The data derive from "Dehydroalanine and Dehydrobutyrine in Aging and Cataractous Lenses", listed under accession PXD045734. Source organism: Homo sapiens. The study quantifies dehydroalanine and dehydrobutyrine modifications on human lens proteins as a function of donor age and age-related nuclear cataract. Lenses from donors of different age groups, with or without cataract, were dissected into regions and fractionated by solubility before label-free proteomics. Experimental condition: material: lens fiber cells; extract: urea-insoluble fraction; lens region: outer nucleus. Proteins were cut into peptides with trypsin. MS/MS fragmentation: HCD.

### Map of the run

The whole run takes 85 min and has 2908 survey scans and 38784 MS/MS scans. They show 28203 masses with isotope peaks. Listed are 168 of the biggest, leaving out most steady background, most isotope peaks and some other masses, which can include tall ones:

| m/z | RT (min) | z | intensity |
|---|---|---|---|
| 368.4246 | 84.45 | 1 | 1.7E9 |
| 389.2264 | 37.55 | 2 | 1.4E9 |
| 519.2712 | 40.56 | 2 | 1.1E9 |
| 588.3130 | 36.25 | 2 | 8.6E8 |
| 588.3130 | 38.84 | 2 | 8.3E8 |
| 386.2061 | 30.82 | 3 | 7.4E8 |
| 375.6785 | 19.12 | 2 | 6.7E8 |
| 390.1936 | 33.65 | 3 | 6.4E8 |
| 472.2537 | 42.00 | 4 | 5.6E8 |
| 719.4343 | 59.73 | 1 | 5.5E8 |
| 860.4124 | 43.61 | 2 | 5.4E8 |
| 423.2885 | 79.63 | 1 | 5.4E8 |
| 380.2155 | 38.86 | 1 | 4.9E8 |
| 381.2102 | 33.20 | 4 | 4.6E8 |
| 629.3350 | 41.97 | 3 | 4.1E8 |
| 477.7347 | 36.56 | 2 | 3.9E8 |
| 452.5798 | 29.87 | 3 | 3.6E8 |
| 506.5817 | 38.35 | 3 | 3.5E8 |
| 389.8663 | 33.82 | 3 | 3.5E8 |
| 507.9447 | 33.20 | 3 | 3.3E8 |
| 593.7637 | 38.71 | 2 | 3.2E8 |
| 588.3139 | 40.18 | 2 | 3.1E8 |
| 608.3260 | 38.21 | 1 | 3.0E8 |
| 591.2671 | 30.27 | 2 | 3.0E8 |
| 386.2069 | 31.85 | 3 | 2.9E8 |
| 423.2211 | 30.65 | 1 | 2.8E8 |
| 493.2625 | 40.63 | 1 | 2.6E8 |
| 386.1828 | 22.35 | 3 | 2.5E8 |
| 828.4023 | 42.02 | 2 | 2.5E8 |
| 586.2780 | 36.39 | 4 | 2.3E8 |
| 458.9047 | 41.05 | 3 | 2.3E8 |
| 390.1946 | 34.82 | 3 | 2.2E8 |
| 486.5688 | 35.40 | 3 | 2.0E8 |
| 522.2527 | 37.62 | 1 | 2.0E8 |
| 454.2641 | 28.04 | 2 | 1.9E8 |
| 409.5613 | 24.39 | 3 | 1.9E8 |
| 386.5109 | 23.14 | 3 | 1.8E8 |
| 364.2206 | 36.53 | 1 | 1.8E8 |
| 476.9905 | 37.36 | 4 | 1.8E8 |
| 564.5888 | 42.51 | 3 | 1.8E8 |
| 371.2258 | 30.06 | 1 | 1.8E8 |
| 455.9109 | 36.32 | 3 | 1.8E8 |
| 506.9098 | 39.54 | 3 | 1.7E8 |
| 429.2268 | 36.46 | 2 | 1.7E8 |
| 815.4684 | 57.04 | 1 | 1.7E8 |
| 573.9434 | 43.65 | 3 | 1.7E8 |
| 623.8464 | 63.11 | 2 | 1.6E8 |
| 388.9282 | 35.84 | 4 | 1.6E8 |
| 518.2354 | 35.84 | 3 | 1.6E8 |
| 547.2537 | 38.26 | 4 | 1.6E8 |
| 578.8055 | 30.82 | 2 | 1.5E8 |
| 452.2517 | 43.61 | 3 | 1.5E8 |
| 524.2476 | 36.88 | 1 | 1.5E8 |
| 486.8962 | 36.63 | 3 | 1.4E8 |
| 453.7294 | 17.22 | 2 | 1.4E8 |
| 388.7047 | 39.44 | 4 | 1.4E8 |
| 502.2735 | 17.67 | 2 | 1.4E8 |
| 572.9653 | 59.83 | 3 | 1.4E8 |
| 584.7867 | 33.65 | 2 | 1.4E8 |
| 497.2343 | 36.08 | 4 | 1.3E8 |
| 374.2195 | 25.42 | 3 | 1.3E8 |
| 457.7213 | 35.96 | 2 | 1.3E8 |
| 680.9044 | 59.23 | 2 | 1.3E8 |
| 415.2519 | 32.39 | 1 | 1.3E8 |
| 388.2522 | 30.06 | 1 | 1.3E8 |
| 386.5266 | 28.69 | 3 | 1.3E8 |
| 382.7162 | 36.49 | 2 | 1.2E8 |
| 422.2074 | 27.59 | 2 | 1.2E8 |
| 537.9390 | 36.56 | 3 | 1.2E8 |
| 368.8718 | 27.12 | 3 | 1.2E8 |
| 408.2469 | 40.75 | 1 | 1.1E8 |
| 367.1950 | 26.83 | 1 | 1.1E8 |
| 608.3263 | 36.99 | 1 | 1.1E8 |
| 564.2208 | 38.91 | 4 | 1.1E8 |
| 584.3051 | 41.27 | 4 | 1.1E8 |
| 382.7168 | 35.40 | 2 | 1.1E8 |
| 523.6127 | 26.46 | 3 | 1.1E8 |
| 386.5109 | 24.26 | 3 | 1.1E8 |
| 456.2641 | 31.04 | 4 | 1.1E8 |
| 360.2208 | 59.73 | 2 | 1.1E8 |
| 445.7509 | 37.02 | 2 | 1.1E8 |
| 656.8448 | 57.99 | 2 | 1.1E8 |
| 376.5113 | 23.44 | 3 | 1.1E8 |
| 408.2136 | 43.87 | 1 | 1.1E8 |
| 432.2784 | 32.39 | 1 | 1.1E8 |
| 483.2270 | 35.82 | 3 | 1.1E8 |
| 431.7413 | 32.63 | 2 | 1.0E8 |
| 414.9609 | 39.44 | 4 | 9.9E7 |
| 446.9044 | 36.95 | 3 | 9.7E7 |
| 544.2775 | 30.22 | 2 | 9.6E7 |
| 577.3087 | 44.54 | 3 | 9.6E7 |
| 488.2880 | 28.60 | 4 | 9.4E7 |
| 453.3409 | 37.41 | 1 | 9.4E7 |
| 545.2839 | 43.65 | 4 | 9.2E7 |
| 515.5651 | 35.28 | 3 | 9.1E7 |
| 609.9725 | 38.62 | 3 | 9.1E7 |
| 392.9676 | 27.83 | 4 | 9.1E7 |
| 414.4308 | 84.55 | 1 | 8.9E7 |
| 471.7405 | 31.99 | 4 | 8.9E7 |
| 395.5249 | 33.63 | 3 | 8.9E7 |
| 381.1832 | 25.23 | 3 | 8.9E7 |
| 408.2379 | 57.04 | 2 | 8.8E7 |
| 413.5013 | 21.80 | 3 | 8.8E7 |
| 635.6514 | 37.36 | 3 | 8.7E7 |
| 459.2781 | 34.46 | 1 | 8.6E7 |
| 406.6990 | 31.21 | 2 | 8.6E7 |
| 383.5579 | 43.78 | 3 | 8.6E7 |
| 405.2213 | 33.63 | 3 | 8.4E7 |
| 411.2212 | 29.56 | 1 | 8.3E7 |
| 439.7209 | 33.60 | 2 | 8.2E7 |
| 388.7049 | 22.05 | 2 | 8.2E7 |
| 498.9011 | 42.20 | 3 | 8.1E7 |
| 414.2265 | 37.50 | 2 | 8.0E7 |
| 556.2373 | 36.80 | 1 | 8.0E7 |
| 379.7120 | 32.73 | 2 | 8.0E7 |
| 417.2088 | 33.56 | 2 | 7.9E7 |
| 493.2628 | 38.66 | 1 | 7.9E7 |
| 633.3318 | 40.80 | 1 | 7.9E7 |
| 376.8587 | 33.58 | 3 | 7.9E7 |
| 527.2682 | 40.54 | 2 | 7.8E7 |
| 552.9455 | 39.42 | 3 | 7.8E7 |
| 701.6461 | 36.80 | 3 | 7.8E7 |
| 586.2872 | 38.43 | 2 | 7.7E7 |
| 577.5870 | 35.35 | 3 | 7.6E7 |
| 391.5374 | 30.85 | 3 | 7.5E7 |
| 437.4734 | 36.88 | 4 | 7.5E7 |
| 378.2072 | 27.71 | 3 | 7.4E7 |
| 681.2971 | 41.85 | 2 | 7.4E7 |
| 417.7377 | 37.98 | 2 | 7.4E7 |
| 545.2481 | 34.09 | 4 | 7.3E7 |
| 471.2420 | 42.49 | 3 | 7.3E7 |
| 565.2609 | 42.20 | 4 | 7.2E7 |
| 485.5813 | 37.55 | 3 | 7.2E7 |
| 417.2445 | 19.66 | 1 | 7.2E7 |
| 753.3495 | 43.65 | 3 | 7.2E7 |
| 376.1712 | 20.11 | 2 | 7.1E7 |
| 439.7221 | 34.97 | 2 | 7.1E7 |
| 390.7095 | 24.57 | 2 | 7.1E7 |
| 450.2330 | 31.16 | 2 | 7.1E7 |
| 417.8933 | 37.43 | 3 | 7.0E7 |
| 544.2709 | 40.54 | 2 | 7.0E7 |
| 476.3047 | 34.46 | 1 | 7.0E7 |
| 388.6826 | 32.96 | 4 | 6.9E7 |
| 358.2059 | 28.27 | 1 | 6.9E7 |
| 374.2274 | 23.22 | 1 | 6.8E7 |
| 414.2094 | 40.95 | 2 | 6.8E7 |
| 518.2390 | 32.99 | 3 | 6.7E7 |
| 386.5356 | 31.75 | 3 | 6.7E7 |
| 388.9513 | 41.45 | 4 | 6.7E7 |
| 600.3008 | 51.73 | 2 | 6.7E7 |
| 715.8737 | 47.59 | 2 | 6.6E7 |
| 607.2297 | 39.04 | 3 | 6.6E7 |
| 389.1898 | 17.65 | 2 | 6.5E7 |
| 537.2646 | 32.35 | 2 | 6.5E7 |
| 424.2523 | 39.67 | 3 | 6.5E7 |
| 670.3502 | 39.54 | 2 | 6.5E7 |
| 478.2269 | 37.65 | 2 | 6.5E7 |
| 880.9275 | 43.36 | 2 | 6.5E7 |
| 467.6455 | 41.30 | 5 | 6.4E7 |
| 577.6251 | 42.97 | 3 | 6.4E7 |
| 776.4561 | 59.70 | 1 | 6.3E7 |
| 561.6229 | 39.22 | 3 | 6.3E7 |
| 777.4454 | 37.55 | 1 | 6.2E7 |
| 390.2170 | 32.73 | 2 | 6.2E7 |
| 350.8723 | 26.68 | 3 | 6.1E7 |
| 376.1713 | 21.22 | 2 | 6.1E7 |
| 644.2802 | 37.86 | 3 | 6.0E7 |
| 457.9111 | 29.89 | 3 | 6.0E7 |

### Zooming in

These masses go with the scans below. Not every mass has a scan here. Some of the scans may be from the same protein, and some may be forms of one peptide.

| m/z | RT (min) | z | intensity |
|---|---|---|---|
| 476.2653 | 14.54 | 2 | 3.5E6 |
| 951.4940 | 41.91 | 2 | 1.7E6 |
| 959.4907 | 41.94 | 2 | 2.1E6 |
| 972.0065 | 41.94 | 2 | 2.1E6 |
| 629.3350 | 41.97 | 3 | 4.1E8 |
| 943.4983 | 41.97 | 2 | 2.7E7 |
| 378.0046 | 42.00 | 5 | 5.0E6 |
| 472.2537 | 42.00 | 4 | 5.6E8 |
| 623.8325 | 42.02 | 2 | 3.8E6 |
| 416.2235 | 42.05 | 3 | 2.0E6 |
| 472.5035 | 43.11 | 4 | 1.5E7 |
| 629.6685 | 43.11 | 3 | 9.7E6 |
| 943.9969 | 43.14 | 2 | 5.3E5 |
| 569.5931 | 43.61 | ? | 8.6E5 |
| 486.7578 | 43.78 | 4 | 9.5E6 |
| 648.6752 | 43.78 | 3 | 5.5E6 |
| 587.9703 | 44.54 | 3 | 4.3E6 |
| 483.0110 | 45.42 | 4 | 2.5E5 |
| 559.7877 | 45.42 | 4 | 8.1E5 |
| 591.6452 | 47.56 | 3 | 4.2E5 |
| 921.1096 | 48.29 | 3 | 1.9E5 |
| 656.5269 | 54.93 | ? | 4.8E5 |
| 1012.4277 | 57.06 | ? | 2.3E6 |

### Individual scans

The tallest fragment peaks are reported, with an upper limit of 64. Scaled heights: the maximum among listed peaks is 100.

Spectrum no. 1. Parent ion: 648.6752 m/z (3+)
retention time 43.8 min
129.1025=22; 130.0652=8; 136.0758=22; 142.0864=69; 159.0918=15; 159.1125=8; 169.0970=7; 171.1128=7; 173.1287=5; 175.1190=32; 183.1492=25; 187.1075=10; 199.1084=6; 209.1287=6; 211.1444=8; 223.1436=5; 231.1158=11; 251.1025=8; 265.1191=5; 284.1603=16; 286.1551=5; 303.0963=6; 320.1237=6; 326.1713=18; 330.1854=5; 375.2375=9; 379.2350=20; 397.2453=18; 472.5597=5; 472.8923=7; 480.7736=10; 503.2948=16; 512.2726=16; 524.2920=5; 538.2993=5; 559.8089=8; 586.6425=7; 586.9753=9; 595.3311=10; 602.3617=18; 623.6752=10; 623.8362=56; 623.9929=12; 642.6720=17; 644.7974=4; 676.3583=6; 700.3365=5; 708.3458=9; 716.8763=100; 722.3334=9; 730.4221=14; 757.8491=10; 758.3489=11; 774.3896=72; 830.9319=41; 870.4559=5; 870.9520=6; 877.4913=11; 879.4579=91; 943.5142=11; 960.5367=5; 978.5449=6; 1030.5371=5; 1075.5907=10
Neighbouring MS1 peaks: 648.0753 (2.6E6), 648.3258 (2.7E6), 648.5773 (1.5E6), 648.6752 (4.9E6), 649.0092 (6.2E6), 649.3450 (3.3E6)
Matches:
1. K[+58.0055]PIDWGAASPAVQSFRR, likely
From: Gamma-crystallin S (CRYGS, P22914), if the peptide is right
Ions assigned: 159.0918 is imm. W, 159.1125 is a1, 169.0970 is PA internal, 171.1128 is AV internal, 175.1190 is y1, 183.1492 is PI-CO internal, 211.1444 is PI internal, 284.1603 is b2, 326.1713 is PID internal, 379.2350 is b3-H2O, 397.2453 is b3, 480.7736 is y8(2+), 512.2726 is b4, 524.2920 is y9(2+), 559.8089 is y10(2+), 586.6425 is y16(3+), 586.9753 is y16(3+)+i, 595.3311 is y11(2+), 623.8362 is y12(2+), 642.6720 is parent-H2O(3+), 676.3583 is y5-NH3, 716.8763 is y13(2+), 774.3896 is y14(2+), 830.9319 is y15(2+), 870.4559 is y16-H2O(2+), 870.9520 is y16-NH3(2+), 879.4579 is y16(2+), 943.5142 is y8-NH3, 960.5367 is y8, 1030.5371 is y9-NH3

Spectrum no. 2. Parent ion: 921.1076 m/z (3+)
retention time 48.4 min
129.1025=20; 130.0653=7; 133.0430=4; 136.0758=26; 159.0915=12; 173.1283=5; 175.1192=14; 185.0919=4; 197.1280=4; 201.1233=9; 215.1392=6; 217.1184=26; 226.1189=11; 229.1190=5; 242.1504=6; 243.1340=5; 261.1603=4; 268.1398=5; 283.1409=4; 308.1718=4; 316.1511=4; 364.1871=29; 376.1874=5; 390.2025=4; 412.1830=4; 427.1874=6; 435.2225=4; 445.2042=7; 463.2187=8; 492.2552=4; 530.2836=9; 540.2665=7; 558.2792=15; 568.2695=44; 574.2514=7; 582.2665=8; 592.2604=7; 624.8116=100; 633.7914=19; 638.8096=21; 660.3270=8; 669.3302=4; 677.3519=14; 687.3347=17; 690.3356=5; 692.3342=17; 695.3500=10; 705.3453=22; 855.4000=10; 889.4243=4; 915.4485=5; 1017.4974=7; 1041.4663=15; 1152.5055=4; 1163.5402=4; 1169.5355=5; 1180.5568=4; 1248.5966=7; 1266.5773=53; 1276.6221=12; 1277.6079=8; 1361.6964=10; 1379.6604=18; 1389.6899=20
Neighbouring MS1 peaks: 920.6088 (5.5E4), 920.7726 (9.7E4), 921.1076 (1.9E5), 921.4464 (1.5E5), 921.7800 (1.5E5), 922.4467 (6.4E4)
Matches: no reliable match

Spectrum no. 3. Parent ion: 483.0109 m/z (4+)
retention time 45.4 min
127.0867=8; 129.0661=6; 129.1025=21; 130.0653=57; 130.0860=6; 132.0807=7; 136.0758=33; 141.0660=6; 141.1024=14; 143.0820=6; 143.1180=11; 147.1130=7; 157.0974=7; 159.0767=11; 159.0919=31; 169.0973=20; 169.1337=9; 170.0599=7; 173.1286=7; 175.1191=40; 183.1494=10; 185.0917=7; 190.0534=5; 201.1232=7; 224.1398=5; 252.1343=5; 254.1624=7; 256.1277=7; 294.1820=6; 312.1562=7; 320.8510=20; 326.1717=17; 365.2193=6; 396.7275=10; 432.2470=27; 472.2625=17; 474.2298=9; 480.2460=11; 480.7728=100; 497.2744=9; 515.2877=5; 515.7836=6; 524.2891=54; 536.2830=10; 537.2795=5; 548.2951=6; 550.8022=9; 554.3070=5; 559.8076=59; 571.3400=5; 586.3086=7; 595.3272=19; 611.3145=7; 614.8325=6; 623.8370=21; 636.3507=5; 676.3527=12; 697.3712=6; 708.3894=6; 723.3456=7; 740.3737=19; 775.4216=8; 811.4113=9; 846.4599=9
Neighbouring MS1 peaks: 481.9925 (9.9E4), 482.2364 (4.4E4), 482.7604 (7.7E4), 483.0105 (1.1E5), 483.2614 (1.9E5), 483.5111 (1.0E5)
Matches:
1. [+43.0058]-KPIDWGAASPAVQSFRR, possible
From: Gamma-crystallin S (CRYGS, P22914), if the peptide is right
Ions assigned: 129.0661 is GA internal, 141.0660 is AS-H2O internal, 141.1024 is PA-CO internal, 143.0820 is AA internal, 157.0974 is SP-CO internal, 159.0767 is AS internal, 159.0919 is imm. W, 169.0973 is PA internal, 175.1191 is y1, 185.0917 is SP internal, 252.1343 is b2-NH3, 256.1277 is ASP internal, 320.8510 is y8(3+), 326.1717 is PID internal, 365.2193 is b3-NH3, 396.7275 is y6(2+), 432.2470 is y7(2+), 472.2625 is y8-NH3(2+), 480.2460 is b4-NH3, 480.7728 is y8(2+), 497.2744 is b4, 515.2877 is y9-H2O(2+), 524.2891 is y9(2+), 548.2951 is y4-NH3, 550.8022 is y10-H2O(2+), 559.8076 is y10(2+), 595.3272 is y11(2+), 614.8325 is y12-H2O(2+), 623.8370 is y12(2+), 676.3527 is y5-NH3, 723.3456 is b6-NH3, 740.3737 is b6, 775.4216 is y6-NH3, 811.4113 is b7, 846.4599 is y7-NH3

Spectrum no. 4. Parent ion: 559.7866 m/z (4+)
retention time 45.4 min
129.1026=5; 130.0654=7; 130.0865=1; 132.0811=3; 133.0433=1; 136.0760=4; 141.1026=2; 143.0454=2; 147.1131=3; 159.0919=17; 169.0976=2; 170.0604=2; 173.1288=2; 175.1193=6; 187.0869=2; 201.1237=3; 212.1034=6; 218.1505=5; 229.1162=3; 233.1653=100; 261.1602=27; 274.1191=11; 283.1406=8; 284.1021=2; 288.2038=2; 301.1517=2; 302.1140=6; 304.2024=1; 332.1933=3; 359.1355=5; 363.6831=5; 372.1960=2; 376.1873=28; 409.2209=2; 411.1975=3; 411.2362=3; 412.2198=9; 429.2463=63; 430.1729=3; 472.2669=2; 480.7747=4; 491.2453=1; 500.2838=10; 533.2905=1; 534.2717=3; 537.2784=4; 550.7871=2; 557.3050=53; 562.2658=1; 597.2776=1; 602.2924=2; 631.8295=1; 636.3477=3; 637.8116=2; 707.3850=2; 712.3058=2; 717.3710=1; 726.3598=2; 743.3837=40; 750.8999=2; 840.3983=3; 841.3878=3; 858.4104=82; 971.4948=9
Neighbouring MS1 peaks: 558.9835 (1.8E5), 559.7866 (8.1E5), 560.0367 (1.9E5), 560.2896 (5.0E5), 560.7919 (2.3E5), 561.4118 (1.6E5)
Matches:
1. EYRK[+58.0055]PIDWGAASPAVQSFR, unlikely
From: Gamma-crystallin S (CRYGS, P22914), if the peptide is right
Ions assigned: 136.0760 is imm. Y, 159.0919 is imm. W, 175.1193 is y1, 409.2209 is y3, 537.2784 is y4, 602.2924 is b9(2+), 636.3477 is y5, 637.8116 is b10(2+), 707.3850 is y6

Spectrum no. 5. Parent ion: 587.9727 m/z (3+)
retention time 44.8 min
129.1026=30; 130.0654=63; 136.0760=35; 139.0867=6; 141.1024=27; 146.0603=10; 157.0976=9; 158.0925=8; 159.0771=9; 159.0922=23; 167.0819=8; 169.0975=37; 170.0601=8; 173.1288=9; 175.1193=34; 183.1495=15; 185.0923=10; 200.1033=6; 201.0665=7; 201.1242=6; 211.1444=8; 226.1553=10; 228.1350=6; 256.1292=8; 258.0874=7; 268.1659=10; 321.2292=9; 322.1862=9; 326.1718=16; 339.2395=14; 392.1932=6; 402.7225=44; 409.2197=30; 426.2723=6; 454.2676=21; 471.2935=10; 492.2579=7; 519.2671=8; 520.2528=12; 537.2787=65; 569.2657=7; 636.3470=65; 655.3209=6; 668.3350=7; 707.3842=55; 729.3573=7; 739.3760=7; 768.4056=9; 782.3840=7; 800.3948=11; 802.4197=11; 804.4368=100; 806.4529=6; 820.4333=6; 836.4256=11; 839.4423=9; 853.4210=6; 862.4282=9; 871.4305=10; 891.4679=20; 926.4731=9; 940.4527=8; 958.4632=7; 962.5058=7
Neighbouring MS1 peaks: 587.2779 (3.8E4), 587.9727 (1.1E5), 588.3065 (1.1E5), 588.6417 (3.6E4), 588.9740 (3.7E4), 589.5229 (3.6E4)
Matches:
1. KPIDW[+31.9898]GAASPAVQSFR, probable
From: Gamma-crystallin S (CRYGS, P22914)
Ions assigned: 141.1024 is PA-CO internal, 157.0976 is SP-CO internal, 158.0925 is y1-NH3, 159.0771 is AS internal, 159.0922 is imm. W, 167.0819 is SP-H2O internal, 169.0975 is PA internal, 175.1193 is y1, 183.1495 is PI-CO internal, 185.0923 is SP internal, 200.1033 is GAA internal, 211.1444 is PI internal, 226.1553 is b2, 228.1350 is VQ internal, 256.1292 is ASP internal, 268.1659 is PAV internal, 321.2292 is b3-H2O, 322.1862 is y2, 326.1718 is PID internal, 339.2395 is b3, 392.1932 is y3-NH3, 402.7225 is y7(2+), 409.2197 is y3, 426.2723 is a4, 454.2676 is b4, 519.2671 is y4-H2O, 520.2528 is y4-NH3, 537.2787 is y4, 636.3470 is y5, 668.3350 is b13-H2O(2+), 707.3842 is y6, 729.3573 is b6, 782.3840 is b7-H2O, 800.3948 is b7, 804.4368 is y7, 853.4210 is b8-H2O, 871.4305 is b8, 891.4679 is y8, 940.4527 is b9-H2O, 958.4632 is b9, 962.5058 is y9

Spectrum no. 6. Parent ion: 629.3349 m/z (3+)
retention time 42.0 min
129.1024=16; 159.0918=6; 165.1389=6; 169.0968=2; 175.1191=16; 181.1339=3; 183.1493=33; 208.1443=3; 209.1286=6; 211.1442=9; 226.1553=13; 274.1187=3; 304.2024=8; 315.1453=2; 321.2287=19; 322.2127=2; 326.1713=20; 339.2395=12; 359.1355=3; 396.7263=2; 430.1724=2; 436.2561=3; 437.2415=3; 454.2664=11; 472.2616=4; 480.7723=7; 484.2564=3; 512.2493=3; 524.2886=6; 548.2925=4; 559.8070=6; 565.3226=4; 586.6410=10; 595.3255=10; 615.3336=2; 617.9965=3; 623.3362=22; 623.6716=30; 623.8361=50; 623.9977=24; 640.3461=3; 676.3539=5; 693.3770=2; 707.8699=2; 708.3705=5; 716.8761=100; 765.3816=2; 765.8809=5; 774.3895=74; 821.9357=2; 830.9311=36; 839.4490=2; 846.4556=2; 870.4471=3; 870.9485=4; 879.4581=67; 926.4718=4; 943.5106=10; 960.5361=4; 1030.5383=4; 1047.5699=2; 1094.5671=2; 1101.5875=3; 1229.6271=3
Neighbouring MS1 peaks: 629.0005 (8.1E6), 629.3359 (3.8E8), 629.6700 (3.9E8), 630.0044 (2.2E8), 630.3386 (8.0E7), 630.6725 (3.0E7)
Against scan 5, this peptide measures about 124.09 Da heavier. The peaks in common include that scan's b2, b3, b4 and y1.
Matches:
1. KPIDWGAASPAVQSFRR, confident
From: Gamma-crystallin S (CRYGS, P22914)
Ions assigned: 159.0918 is imm. W, 169.0968 is PA internal, 175.1191 is y1, 183.1493 is PI-CO internal, 208.1443 is b2-H2O, 209.1286 is b2-NH3, 211.1442 is PI internal, 226.1553 is b2, 315.1453 is WGA internal, 321.2287 is b3-H2O, 322.2127 is b3-NH3, 326.1713 is PID internal, 339.2395 is b3, 359.1355 is DWG internal, 396.7263 is y6(2+), 430.1724 is DWGA internal, 436.2561 is b4-H2O, 437.2415 is b4-NH3, 454.2664 is b4, 472.2616 is y8-NH3(2+), 480.7723 is y8(2+), 512.2493 is PIDW internal, 524.2886 is y9(2+), 548.2925 is y4-NH3, 559.8070 is y10(2+), 565.3226 is y4, 586.6410 is y16(3+), 595.3255 is y11(2+), 623.3362 is parent-H2O(3+), 623.6716 is parent-H2O(3+)+i, 623.8361 is y12(2+), 640.3461 is b5, 676.3539 is y5-NH3, 693.3770 is y5, 707.8699 is y13-H2O(2+), 716.8761 is y13(2+), 765.3816 is y14-H2O(2+), 765.8809 is y14-NH3(2+), 774.3895 is y14(2+), 830.9311 is y15(2+), 839.4490 is b8, 846.4556 is y7-NH3, 870.4471 is y16-H2O(2+), 870.9485 is y16-NH3(2+), 879.4581 is y16(2+), 926.4718 is b9, 943.5106 is y8-NH3, 960.5361 is y8, 1030.5383 is y9-NH3, 1047.5699 is y9, 1094.5671 is b11, 1101.5875 is y10-NH3

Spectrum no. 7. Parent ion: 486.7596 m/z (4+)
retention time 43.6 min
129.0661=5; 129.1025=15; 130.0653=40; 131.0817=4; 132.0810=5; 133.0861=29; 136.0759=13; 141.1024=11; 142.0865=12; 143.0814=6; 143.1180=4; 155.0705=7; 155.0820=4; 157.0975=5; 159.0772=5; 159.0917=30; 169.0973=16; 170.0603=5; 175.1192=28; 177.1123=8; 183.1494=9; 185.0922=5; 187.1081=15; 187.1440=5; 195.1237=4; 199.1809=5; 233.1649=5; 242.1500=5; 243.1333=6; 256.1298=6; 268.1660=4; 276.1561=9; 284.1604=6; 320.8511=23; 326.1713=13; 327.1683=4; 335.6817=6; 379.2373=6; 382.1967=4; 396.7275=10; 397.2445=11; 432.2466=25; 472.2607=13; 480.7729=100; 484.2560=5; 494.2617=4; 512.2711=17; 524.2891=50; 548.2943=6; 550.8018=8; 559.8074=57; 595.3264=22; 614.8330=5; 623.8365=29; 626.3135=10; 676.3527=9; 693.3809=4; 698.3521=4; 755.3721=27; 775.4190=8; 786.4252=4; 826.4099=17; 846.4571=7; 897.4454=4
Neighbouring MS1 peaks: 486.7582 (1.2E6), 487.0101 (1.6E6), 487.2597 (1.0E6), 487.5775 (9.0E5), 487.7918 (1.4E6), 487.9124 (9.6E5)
Relative to scan 6, the neutral mass is about 58.03 Da heavier. Shared peaks include that scan's y1, y5, y6(2+), y8(2+), y9(2+), y10(2+), y11(2+) and y12(2+).
Matches:
1. K[+58.0055]PIDWGAASPAVQSFRR, likely
From: Gamma-crystallin S (CRYGS, P22914), if the peptide is right
Ions assigned: 129.0661 is GA internal, 131.0817 is AS-CO internal, 141.1024 is PA-CO internal, 143.0814 is AA internal, 157.0975 is SP-CO internal, 159.0772 is AS internal, 159.0917 is imm. W, 169.0973 is PA internal, 175.1192 is y1, 185.0922 is SP internal, 256.1298 is ASP internal, 268.1660 is PAV internal, 284.1604 is b2, 320.8511 is y8(3+), 326.1713 is PID internal, 327.1683 is AASP internal, 379.2373 is b3-H2O, 396.7275 is y6(2+), 397.2445 is b3, 432.2466 is y7(2+), 472.2607 is y8-NH3(2+), 480.7729 is y8(2+), 494.2617 is b4-H2O, 512.2711 is b4, 524.2891 is y9(2+), 548.2943 is y4-NH3, 550.8018 is y10-H2O(2+), 559.8074 is y10(2+), 595.3264 is y11(2+), 614.8330 is y12-H2O(2+), 623.8365 is y12(2+), 676.3527 is y5-NH3, 693.3809 is y5, 698.3521 is b5, 755.3721 is b6, 775.4190 is y6-NH3, 826.4099 is b7, 846.4571 is y7-NH3, 897.4454 is b8

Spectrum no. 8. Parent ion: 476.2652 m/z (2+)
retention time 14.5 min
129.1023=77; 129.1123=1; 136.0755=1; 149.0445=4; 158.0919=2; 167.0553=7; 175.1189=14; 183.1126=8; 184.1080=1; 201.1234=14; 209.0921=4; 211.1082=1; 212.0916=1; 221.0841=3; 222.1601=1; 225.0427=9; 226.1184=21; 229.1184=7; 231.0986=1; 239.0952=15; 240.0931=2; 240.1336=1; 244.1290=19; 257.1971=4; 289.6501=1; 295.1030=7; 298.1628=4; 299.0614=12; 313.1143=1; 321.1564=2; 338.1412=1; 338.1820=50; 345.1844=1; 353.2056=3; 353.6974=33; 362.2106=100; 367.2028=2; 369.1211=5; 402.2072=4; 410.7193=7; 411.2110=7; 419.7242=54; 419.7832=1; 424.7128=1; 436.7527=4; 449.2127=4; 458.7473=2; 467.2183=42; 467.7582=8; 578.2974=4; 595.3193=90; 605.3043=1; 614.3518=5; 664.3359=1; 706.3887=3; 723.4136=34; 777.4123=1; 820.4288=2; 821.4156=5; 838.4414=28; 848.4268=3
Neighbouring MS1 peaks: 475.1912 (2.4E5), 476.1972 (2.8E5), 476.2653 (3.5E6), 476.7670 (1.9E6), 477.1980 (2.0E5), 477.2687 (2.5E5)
Matches:
1. LDKKQ[+0.9840]YR, likely
Ions assigned: 129.1123 is imm. R, 136.0755 is imm. Y, 158.0919 is y1-NH3, 175.1189 is y1, 201.1234 is a2, 211.1082 is b2-H2O, 229.1184 is b2, 244.1290 is DK internal, 257.1971 is KK internal, 289.6501 is y4-NH3(2+), 298.1628 is y4(2+), 321.1564 is y2-NH3, 338.1820 is y2, 353.6974 is y5-NH3(2+), 362.2106 is y5(2+), 410.7193 is y6-H2O(2+), 411.2110 is y6-NH3(2+), 419.7242 is y6(2+), 449.2127 is y3-H2O, 578.2974 is y4-NH3, 595.3193 is y4, 614.3518 is b5, 706.3887 is y5-NH3, 723.4136 is y5, 777.4123 is b6, 820.4288 is y6-H2O, 821.4156 is y6-NH3, 838.4414 is y6

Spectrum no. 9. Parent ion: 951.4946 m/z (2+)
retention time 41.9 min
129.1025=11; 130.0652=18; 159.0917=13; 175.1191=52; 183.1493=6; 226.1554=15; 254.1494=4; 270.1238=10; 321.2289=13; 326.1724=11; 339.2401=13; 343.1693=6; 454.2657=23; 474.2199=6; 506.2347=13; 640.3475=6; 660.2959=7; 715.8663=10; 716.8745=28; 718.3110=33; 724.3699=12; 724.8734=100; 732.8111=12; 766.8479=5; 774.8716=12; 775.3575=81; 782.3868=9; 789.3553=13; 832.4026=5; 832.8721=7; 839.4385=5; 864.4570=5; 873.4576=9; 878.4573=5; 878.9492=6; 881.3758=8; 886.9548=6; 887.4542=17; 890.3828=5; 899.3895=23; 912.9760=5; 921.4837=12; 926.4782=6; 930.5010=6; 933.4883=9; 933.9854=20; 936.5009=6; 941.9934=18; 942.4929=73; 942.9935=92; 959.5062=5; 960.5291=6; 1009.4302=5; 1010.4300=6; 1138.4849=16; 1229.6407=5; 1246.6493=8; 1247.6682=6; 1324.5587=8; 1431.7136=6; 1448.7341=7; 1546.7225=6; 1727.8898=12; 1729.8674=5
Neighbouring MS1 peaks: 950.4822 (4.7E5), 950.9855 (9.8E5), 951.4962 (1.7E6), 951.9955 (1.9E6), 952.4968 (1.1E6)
Matches: no peptide assigned

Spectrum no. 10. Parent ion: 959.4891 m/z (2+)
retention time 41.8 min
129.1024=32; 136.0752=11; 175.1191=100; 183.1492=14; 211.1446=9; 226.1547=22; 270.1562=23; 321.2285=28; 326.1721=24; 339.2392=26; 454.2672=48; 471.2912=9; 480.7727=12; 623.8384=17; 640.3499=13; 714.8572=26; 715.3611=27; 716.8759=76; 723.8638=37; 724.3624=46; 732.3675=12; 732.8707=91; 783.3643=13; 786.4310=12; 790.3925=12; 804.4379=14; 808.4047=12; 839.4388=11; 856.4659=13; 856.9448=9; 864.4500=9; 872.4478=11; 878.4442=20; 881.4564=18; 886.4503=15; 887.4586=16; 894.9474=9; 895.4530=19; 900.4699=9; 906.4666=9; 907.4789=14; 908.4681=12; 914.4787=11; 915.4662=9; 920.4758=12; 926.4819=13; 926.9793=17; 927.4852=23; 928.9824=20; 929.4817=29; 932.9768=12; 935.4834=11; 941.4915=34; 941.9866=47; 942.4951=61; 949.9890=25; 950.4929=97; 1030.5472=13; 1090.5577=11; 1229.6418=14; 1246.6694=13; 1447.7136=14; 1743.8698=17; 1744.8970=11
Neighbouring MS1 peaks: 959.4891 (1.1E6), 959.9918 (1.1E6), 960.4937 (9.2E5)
Matches:
1. KPIDW[+31.9898]GAASPAVQSFRR, possible
From: Gamma-crystallin S (CRYGS, P22914), if the peptide is right
Ions assigned: 175.1191 is y1, 183.1492 is PI-CO internal, 211.1446 is PI internal, 226.1547 is b2, 321.2285 is b3-H2O, 326.1721 is PID internal, 339.2392 is b3, 454.2672 is b4, 480.7727 is y8(2+), 623.8384 is y12(2+), 723.8638 is y13-H2O(2+), 724.3624 is y13-NH3(2+), 732.8707 is y13(2+), 783.3643 is b7-NH3, 790.3925 is y14(2+), 872.4478 is b16(2+), 886.4503 is y16-H2O(2+), 895.4530 is y16(2+), 950.4929 is parent-H2O(2+), 1030.5472 is y9-NH3, 1229.6418 is y12-NH3, 1246.6694 is y12, 1447.7136 is y13-NH3, 1743.8698 is b16

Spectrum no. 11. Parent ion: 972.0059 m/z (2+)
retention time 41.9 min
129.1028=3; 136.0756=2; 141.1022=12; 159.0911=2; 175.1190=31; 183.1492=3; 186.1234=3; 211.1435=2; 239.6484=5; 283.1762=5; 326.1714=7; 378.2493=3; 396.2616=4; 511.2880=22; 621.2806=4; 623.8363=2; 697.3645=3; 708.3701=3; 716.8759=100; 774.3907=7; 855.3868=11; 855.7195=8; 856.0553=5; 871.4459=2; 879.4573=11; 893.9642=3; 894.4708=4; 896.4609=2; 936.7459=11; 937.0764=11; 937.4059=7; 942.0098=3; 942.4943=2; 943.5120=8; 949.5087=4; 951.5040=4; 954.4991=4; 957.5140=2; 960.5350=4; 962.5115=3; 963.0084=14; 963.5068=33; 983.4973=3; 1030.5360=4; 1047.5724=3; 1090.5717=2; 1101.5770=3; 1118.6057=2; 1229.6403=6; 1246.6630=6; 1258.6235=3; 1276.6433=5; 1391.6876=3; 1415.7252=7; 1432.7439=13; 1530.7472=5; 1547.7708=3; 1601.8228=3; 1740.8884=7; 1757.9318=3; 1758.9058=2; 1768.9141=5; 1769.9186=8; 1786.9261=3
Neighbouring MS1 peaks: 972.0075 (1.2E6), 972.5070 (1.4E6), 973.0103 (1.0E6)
Against scan 6, this peptide measures about 57.01 Da heavier. Recurring here: that scan's y1, y8, y9, y12(2+), y13(2+), y14(2+) and y16(2+). Moved by the same mass: scan 6's b2 to 283.1762, b3 to 396.2616, b4 to 511.2880, b5 to 697.3645, b8 to 896.4609.
Matches:
1. [+57.0215]-KPIDWGAASPAVQSFRR, possible
2. K[+57.0215]PIDWGAASPAVQSFRR, unlikely
From: Gamma-crystallin S (CRYGS, P22914)
Ions assigned for the leading candidate: 159.0911 is imm. W, 175.1190 is y1, 183.1492 is PI-CO internal, 186.1234 is b1, 211.1435 is PI internal, 283.1762 is b2, 326.1714 is PID internal, 378.2493 is b3-H2O, 396.2616 is b3, 511.2880 is b4, 623.8363 is y12(2+), 697.3645 is b5, 716.8759 is y13(2+), 774.3907 is y14(2+), 879.4573 is y16(2+), 896.4609 is b8, 943.5120 is y8-NH3, 960.5350 is y8, 963.0084 is parent-H2O(2+), 963.5068 is parent-NH3(2+), 983.4973 is b9, 1030.5360 is y9-NH3, 1047.5724 is y9, 1101.5770 is y10-NH3, 1118.6057 is y10, 1229.6403 is y12-NH3, 1246.6630 is y12, 1415.7252 is y13-NH3, 1432.7439 is y13, 1530.7472 is y14-NH3, 1547.7708 is y14, 1740.8884 is y16-NH3, 1768.9141 is b16, 1769.9186 is b16+i

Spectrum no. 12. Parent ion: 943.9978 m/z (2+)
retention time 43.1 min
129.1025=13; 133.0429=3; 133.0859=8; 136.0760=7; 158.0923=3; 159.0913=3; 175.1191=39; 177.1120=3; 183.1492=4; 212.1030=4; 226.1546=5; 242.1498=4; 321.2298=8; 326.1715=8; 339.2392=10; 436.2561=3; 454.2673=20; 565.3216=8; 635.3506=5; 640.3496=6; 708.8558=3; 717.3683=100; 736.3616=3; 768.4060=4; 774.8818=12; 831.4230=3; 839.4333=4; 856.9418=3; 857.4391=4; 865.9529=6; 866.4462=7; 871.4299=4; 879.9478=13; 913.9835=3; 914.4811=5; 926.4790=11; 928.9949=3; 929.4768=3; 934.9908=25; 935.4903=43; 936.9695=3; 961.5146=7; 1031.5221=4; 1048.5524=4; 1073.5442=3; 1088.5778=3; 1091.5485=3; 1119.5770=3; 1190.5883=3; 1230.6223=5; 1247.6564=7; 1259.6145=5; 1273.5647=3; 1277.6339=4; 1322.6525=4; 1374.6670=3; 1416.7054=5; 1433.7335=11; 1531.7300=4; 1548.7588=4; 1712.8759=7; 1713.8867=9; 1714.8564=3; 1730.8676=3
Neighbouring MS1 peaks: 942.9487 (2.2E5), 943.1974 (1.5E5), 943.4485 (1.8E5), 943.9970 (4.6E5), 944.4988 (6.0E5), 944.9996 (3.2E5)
Against scan 6, this peptide measures about 1.00 Da heavier. Recurring here: scan 6's b2, b3, b4, b5, b8, b9, y1 and y4. Moved by the same mass, divided by the ion's charge: scan 6's y8 to 961.5146, y9 to 1048.5524, y13(2+) to 717.3683, y14(2+) to 774.8818, y15(2+) to 831.4230.
Matches:
1. KPIDWGAASPAVQ[+0.9840]SFRR, probable
From: Gamma-crystallin S (CRYGS, P22914)
Ions assigned: 158.0923 is y1-NH3, 159.0913 is imm. W, 175.1191 is y1, 226.1546 is b2, 321.2298 is b3-H2O, 326.1715 is PID internal, 339.2392 is b3, 436.2561 is b4-H2O, 454.2673 is b4, 565.3216 is y4, 640.3496 is b5, 708.8558 is y13-NH3(2+), 717.3683 is y13(2+), 768.4060 is b7, 774.8818 is y14(2+), 831.4230 is y15(2+), 839.4333 is b8, 856.9418 is b16(2+), 857.4391 is b16(2+)+i, 871.4299 is y16-NH3(2+), 879.9478 is y16(2+), 926.4790 is b9, 934.9908 is parent-H2O(2+), 935.4903 is parent-NH3(2+), 961.5146 is y8, 1031.5221 is y9-NH3, 1048.5524 is y9, 1119.5770 is y10, 1230.6223 is y12-NH3, 1247.6564 is y12, 1416.7054 is y13-NH3, 1433.7335 is y13, 1531.7300 is y14-NH3, 1548.7588 is y14, 1712.8759 is b16, 1713.8867 is b16+i

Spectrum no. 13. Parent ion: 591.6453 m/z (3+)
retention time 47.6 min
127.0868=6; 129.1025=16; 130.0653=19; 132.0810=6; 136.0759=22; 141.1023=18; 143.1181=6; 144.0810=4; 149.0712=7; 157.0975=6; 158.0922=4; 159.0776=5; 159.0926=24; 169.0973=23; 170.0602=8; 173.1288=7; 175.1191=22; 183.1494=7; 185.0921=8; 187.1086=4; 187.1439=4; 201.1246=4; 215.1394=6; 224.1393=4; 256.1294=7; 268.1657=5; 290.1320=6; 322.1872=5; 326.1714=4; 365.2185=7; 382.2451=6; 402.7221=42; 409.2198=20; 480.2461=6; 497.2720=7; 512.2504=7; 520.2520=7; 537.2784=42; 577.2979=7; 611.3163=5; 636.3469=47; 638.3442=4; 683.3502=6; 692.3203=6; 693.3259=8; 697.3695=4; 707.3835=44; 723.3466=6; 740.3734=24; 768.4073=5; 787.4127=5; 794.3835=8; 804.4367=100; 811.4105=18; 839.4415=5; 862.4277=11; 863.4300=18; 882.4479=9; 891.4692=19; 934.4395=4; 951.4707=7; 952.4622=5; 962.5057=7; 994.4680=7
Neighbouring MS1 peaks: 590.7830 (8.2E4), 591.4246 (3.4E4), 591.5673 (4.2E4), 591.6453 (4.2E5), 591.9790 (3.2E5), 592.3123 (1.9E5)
Relative to scan 5, this peptide measures about 11.02 Da heavier. The peaks in common include scan 5's y3, y4, y5, y6, y7, y7(2+), y8 and y9. Moved by the same mass: that scan's b6 to 740.3734, b7 to 811.4105, b8 to 882.4479.
Matches:
1. [+43.0058]-KPIDWGAASPAVQSFR, likely
From: Gamma-crystallin S (CRYGS, P22914), if the peptide is right
Ions assigned: 141.1023 is PA-CO internal, 157.0975 is SP-CO internal, 158.0922 is y1-NH3, 159.0776 is AS internal, 159.0926 is imm. W, 169.0973 is PA internal, 175.1191 is y1, 185.0921 is SP internal, 256.1294 is ASP internal, 268.1657 is PAV internal, 322.1872 is y2, 326.1714 is PID internal, 365.2185 is b3-NH3, 382.2451 is b3, 402.7221 is y7(2+), 409.2198 is y3, 480.2461 is b4-NH3, 497.2720 is b4, 512.2504 is PIDW internal, 520.2520 is y4-NH3, 537.2784 is y4, 636.3469 is y5, 683.3502 is b5, 707.3835 is y6, 723.3466 is b6-NH3, 740.3734 is b6, 787.4127 is y7-NH3, 794.3835 is b7-NH3, 804.4367 is y7, 811.4105 is b7, 882.4479 is b8, 891.4692 is y8, 951.4707 is b9-H2O, 962.5057 is y9

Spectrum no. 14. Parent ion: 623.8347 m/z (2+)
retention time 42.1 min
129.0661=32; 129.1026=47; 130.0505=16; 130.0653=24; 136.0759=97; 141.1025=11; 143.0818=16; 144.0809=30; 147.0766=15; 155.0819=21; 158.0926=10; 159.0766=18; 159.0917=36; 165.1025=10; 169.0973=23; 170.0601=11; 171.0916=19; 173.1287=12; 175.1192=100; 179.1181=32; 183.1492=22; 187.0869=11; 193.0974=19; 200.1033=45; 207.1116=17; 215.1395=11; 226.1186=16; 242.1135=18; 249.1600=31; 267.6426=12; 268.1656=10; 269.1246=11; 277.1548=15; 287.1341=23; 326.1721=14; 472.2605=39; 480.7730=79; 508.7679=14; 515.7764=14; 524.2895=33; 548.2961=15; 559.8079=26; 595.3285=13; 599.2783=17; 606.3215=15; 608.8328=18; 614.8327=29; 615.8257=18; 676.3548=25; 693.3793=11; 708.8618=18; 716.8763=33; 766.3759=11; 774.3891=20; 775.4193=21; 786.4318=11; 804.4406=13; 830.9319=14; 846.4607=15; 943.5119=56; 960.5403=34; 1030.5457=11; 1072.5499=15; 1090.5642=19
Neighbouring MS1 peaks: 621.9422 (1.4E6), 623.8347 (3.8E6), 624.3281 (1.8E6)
Against scan 6, this peptide measures about 639.33 Da lighter. Shared peaks include scan 6's y1, y5, y8, y8(2+), y9(2+), y10(2+) and y11(2+).
Matches:
1. GAASPAVQSFRR, confident
From: Gamma-crystallin S (CRYGS, P22914)
Ions assigned: 129.0661 is b2, 141.1025 is PA-CO internal, 143.0818 is AA internal, 158.0926 is y1-NH3, 159.0766 is AS internal, 169.0973 is PA internal, 175.1192 is y1, 200.1033 is b3, 268.1656 is PAV internal, 269.1246 is b4-H2O, 287.1341 is b4, 472.2605 is y8-NH3(2+), 480.7730 is y8(2+), 515.7764 is y9-NH3(2+), 524.2895 is y9(2+), 548.2961 is y4-NH3, 559.8079 is y10(2+), 595.3285 is y11(2+), 614.8327 is parent-H2O(2+), 676.3548 is y5-NH3, 693.3793 is y5, 775.4193 is y6-NH3, 846.4607 is y7-NH3, 943.5119 is y8-NH3, 960.5403 is y8, 1030.5457 is y9-NH3, 1072.5499 is b11

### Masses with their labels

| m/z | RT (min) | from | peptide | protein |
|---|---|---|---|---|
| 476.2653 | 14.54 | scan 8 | LDKKQ[+0.9840]YR (uncertain) | - |
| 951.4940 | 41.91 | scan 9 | unassigned | - |
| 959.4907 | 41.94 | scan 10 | KPIDW[+31.9898]GAASPAVQSFRR (only a guess) | CRYGS, if the peptide is right |
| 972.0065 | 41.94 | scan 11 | [+57.0215]-KPIDWGAASPAVQSFRR (site uncertain) | CRYGS |
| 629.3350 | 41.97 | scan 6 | KPIDWGAASPAVQSFRR | CRYGS |
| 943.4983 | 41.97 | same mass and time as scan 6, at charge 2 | KPIDWGAASPAVQSFRR | CRYGS |
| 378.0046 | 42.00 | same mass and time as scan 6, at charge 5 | KPIDWGAASPAVQSFRR | CRYGS |
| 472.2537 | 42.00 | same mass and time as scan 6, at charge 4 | KPIDWGAASPAVQSFRR | CRYGS |
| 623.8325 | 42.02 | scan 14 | GAASPAVQSFRR | CRYGS |
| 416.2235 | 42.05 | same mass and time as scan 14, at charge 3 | GAASPAVQSFRR | CRYGS |
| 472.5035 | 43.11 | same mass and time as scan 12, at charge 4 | KPIDWGAASPAVQ[+0.9840]SFRR | CRYGS |
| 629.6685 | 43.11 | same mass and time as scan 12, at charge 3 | KPIDWGAASPAVQ[+0.9840]SFRR | CRYGS |
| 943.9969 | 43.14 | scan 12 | KPIDWGAASPAVQ[+0.9840]SFRR | CRYGS |
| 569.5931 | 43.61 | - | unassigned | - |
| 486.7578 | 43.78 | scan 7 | K[+58.0055]PIDWGAASPAVQSFRR (uncertain) | CRYGS, if the peptide is right |
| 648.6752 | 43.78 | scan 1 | K[+58.0055]PIDWGAASPAVQSFRR (uncertain) | CRYGS, if the peptide is right |
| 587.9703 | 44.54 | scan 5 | KPIDW[+31.9898]GAASPAVQSFR | CRYGS |
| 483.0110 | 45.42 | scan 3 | [+43.0058]-KPIDWGAASPAVQSFRR (uncertain) | CRYGS, if the peptide is right |
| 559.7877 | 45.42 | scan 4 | EYRK[+58.0055]PIDWGAASPAVQSFR (only a guess) | CRYGS, if the peptide is right |
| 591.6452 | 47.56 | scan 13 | [+43.0058]-KPIDWGAASPAVQSFR (uncertain) | CRYGS, if the peptide is right |
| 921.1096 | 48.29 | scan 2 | unassigned | - |
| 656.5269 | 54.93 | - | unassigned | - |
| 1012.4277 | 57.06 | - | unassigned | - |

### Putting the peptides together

- Scans 5, 6, 11, 12 and 14: 3 peptides of Gamma-crystallin S (CRYGS, P22914). These scans cover residues 159-175 of its 178 residues. Scans 1, 3, 4, 7, 10 and 13 may belong here too.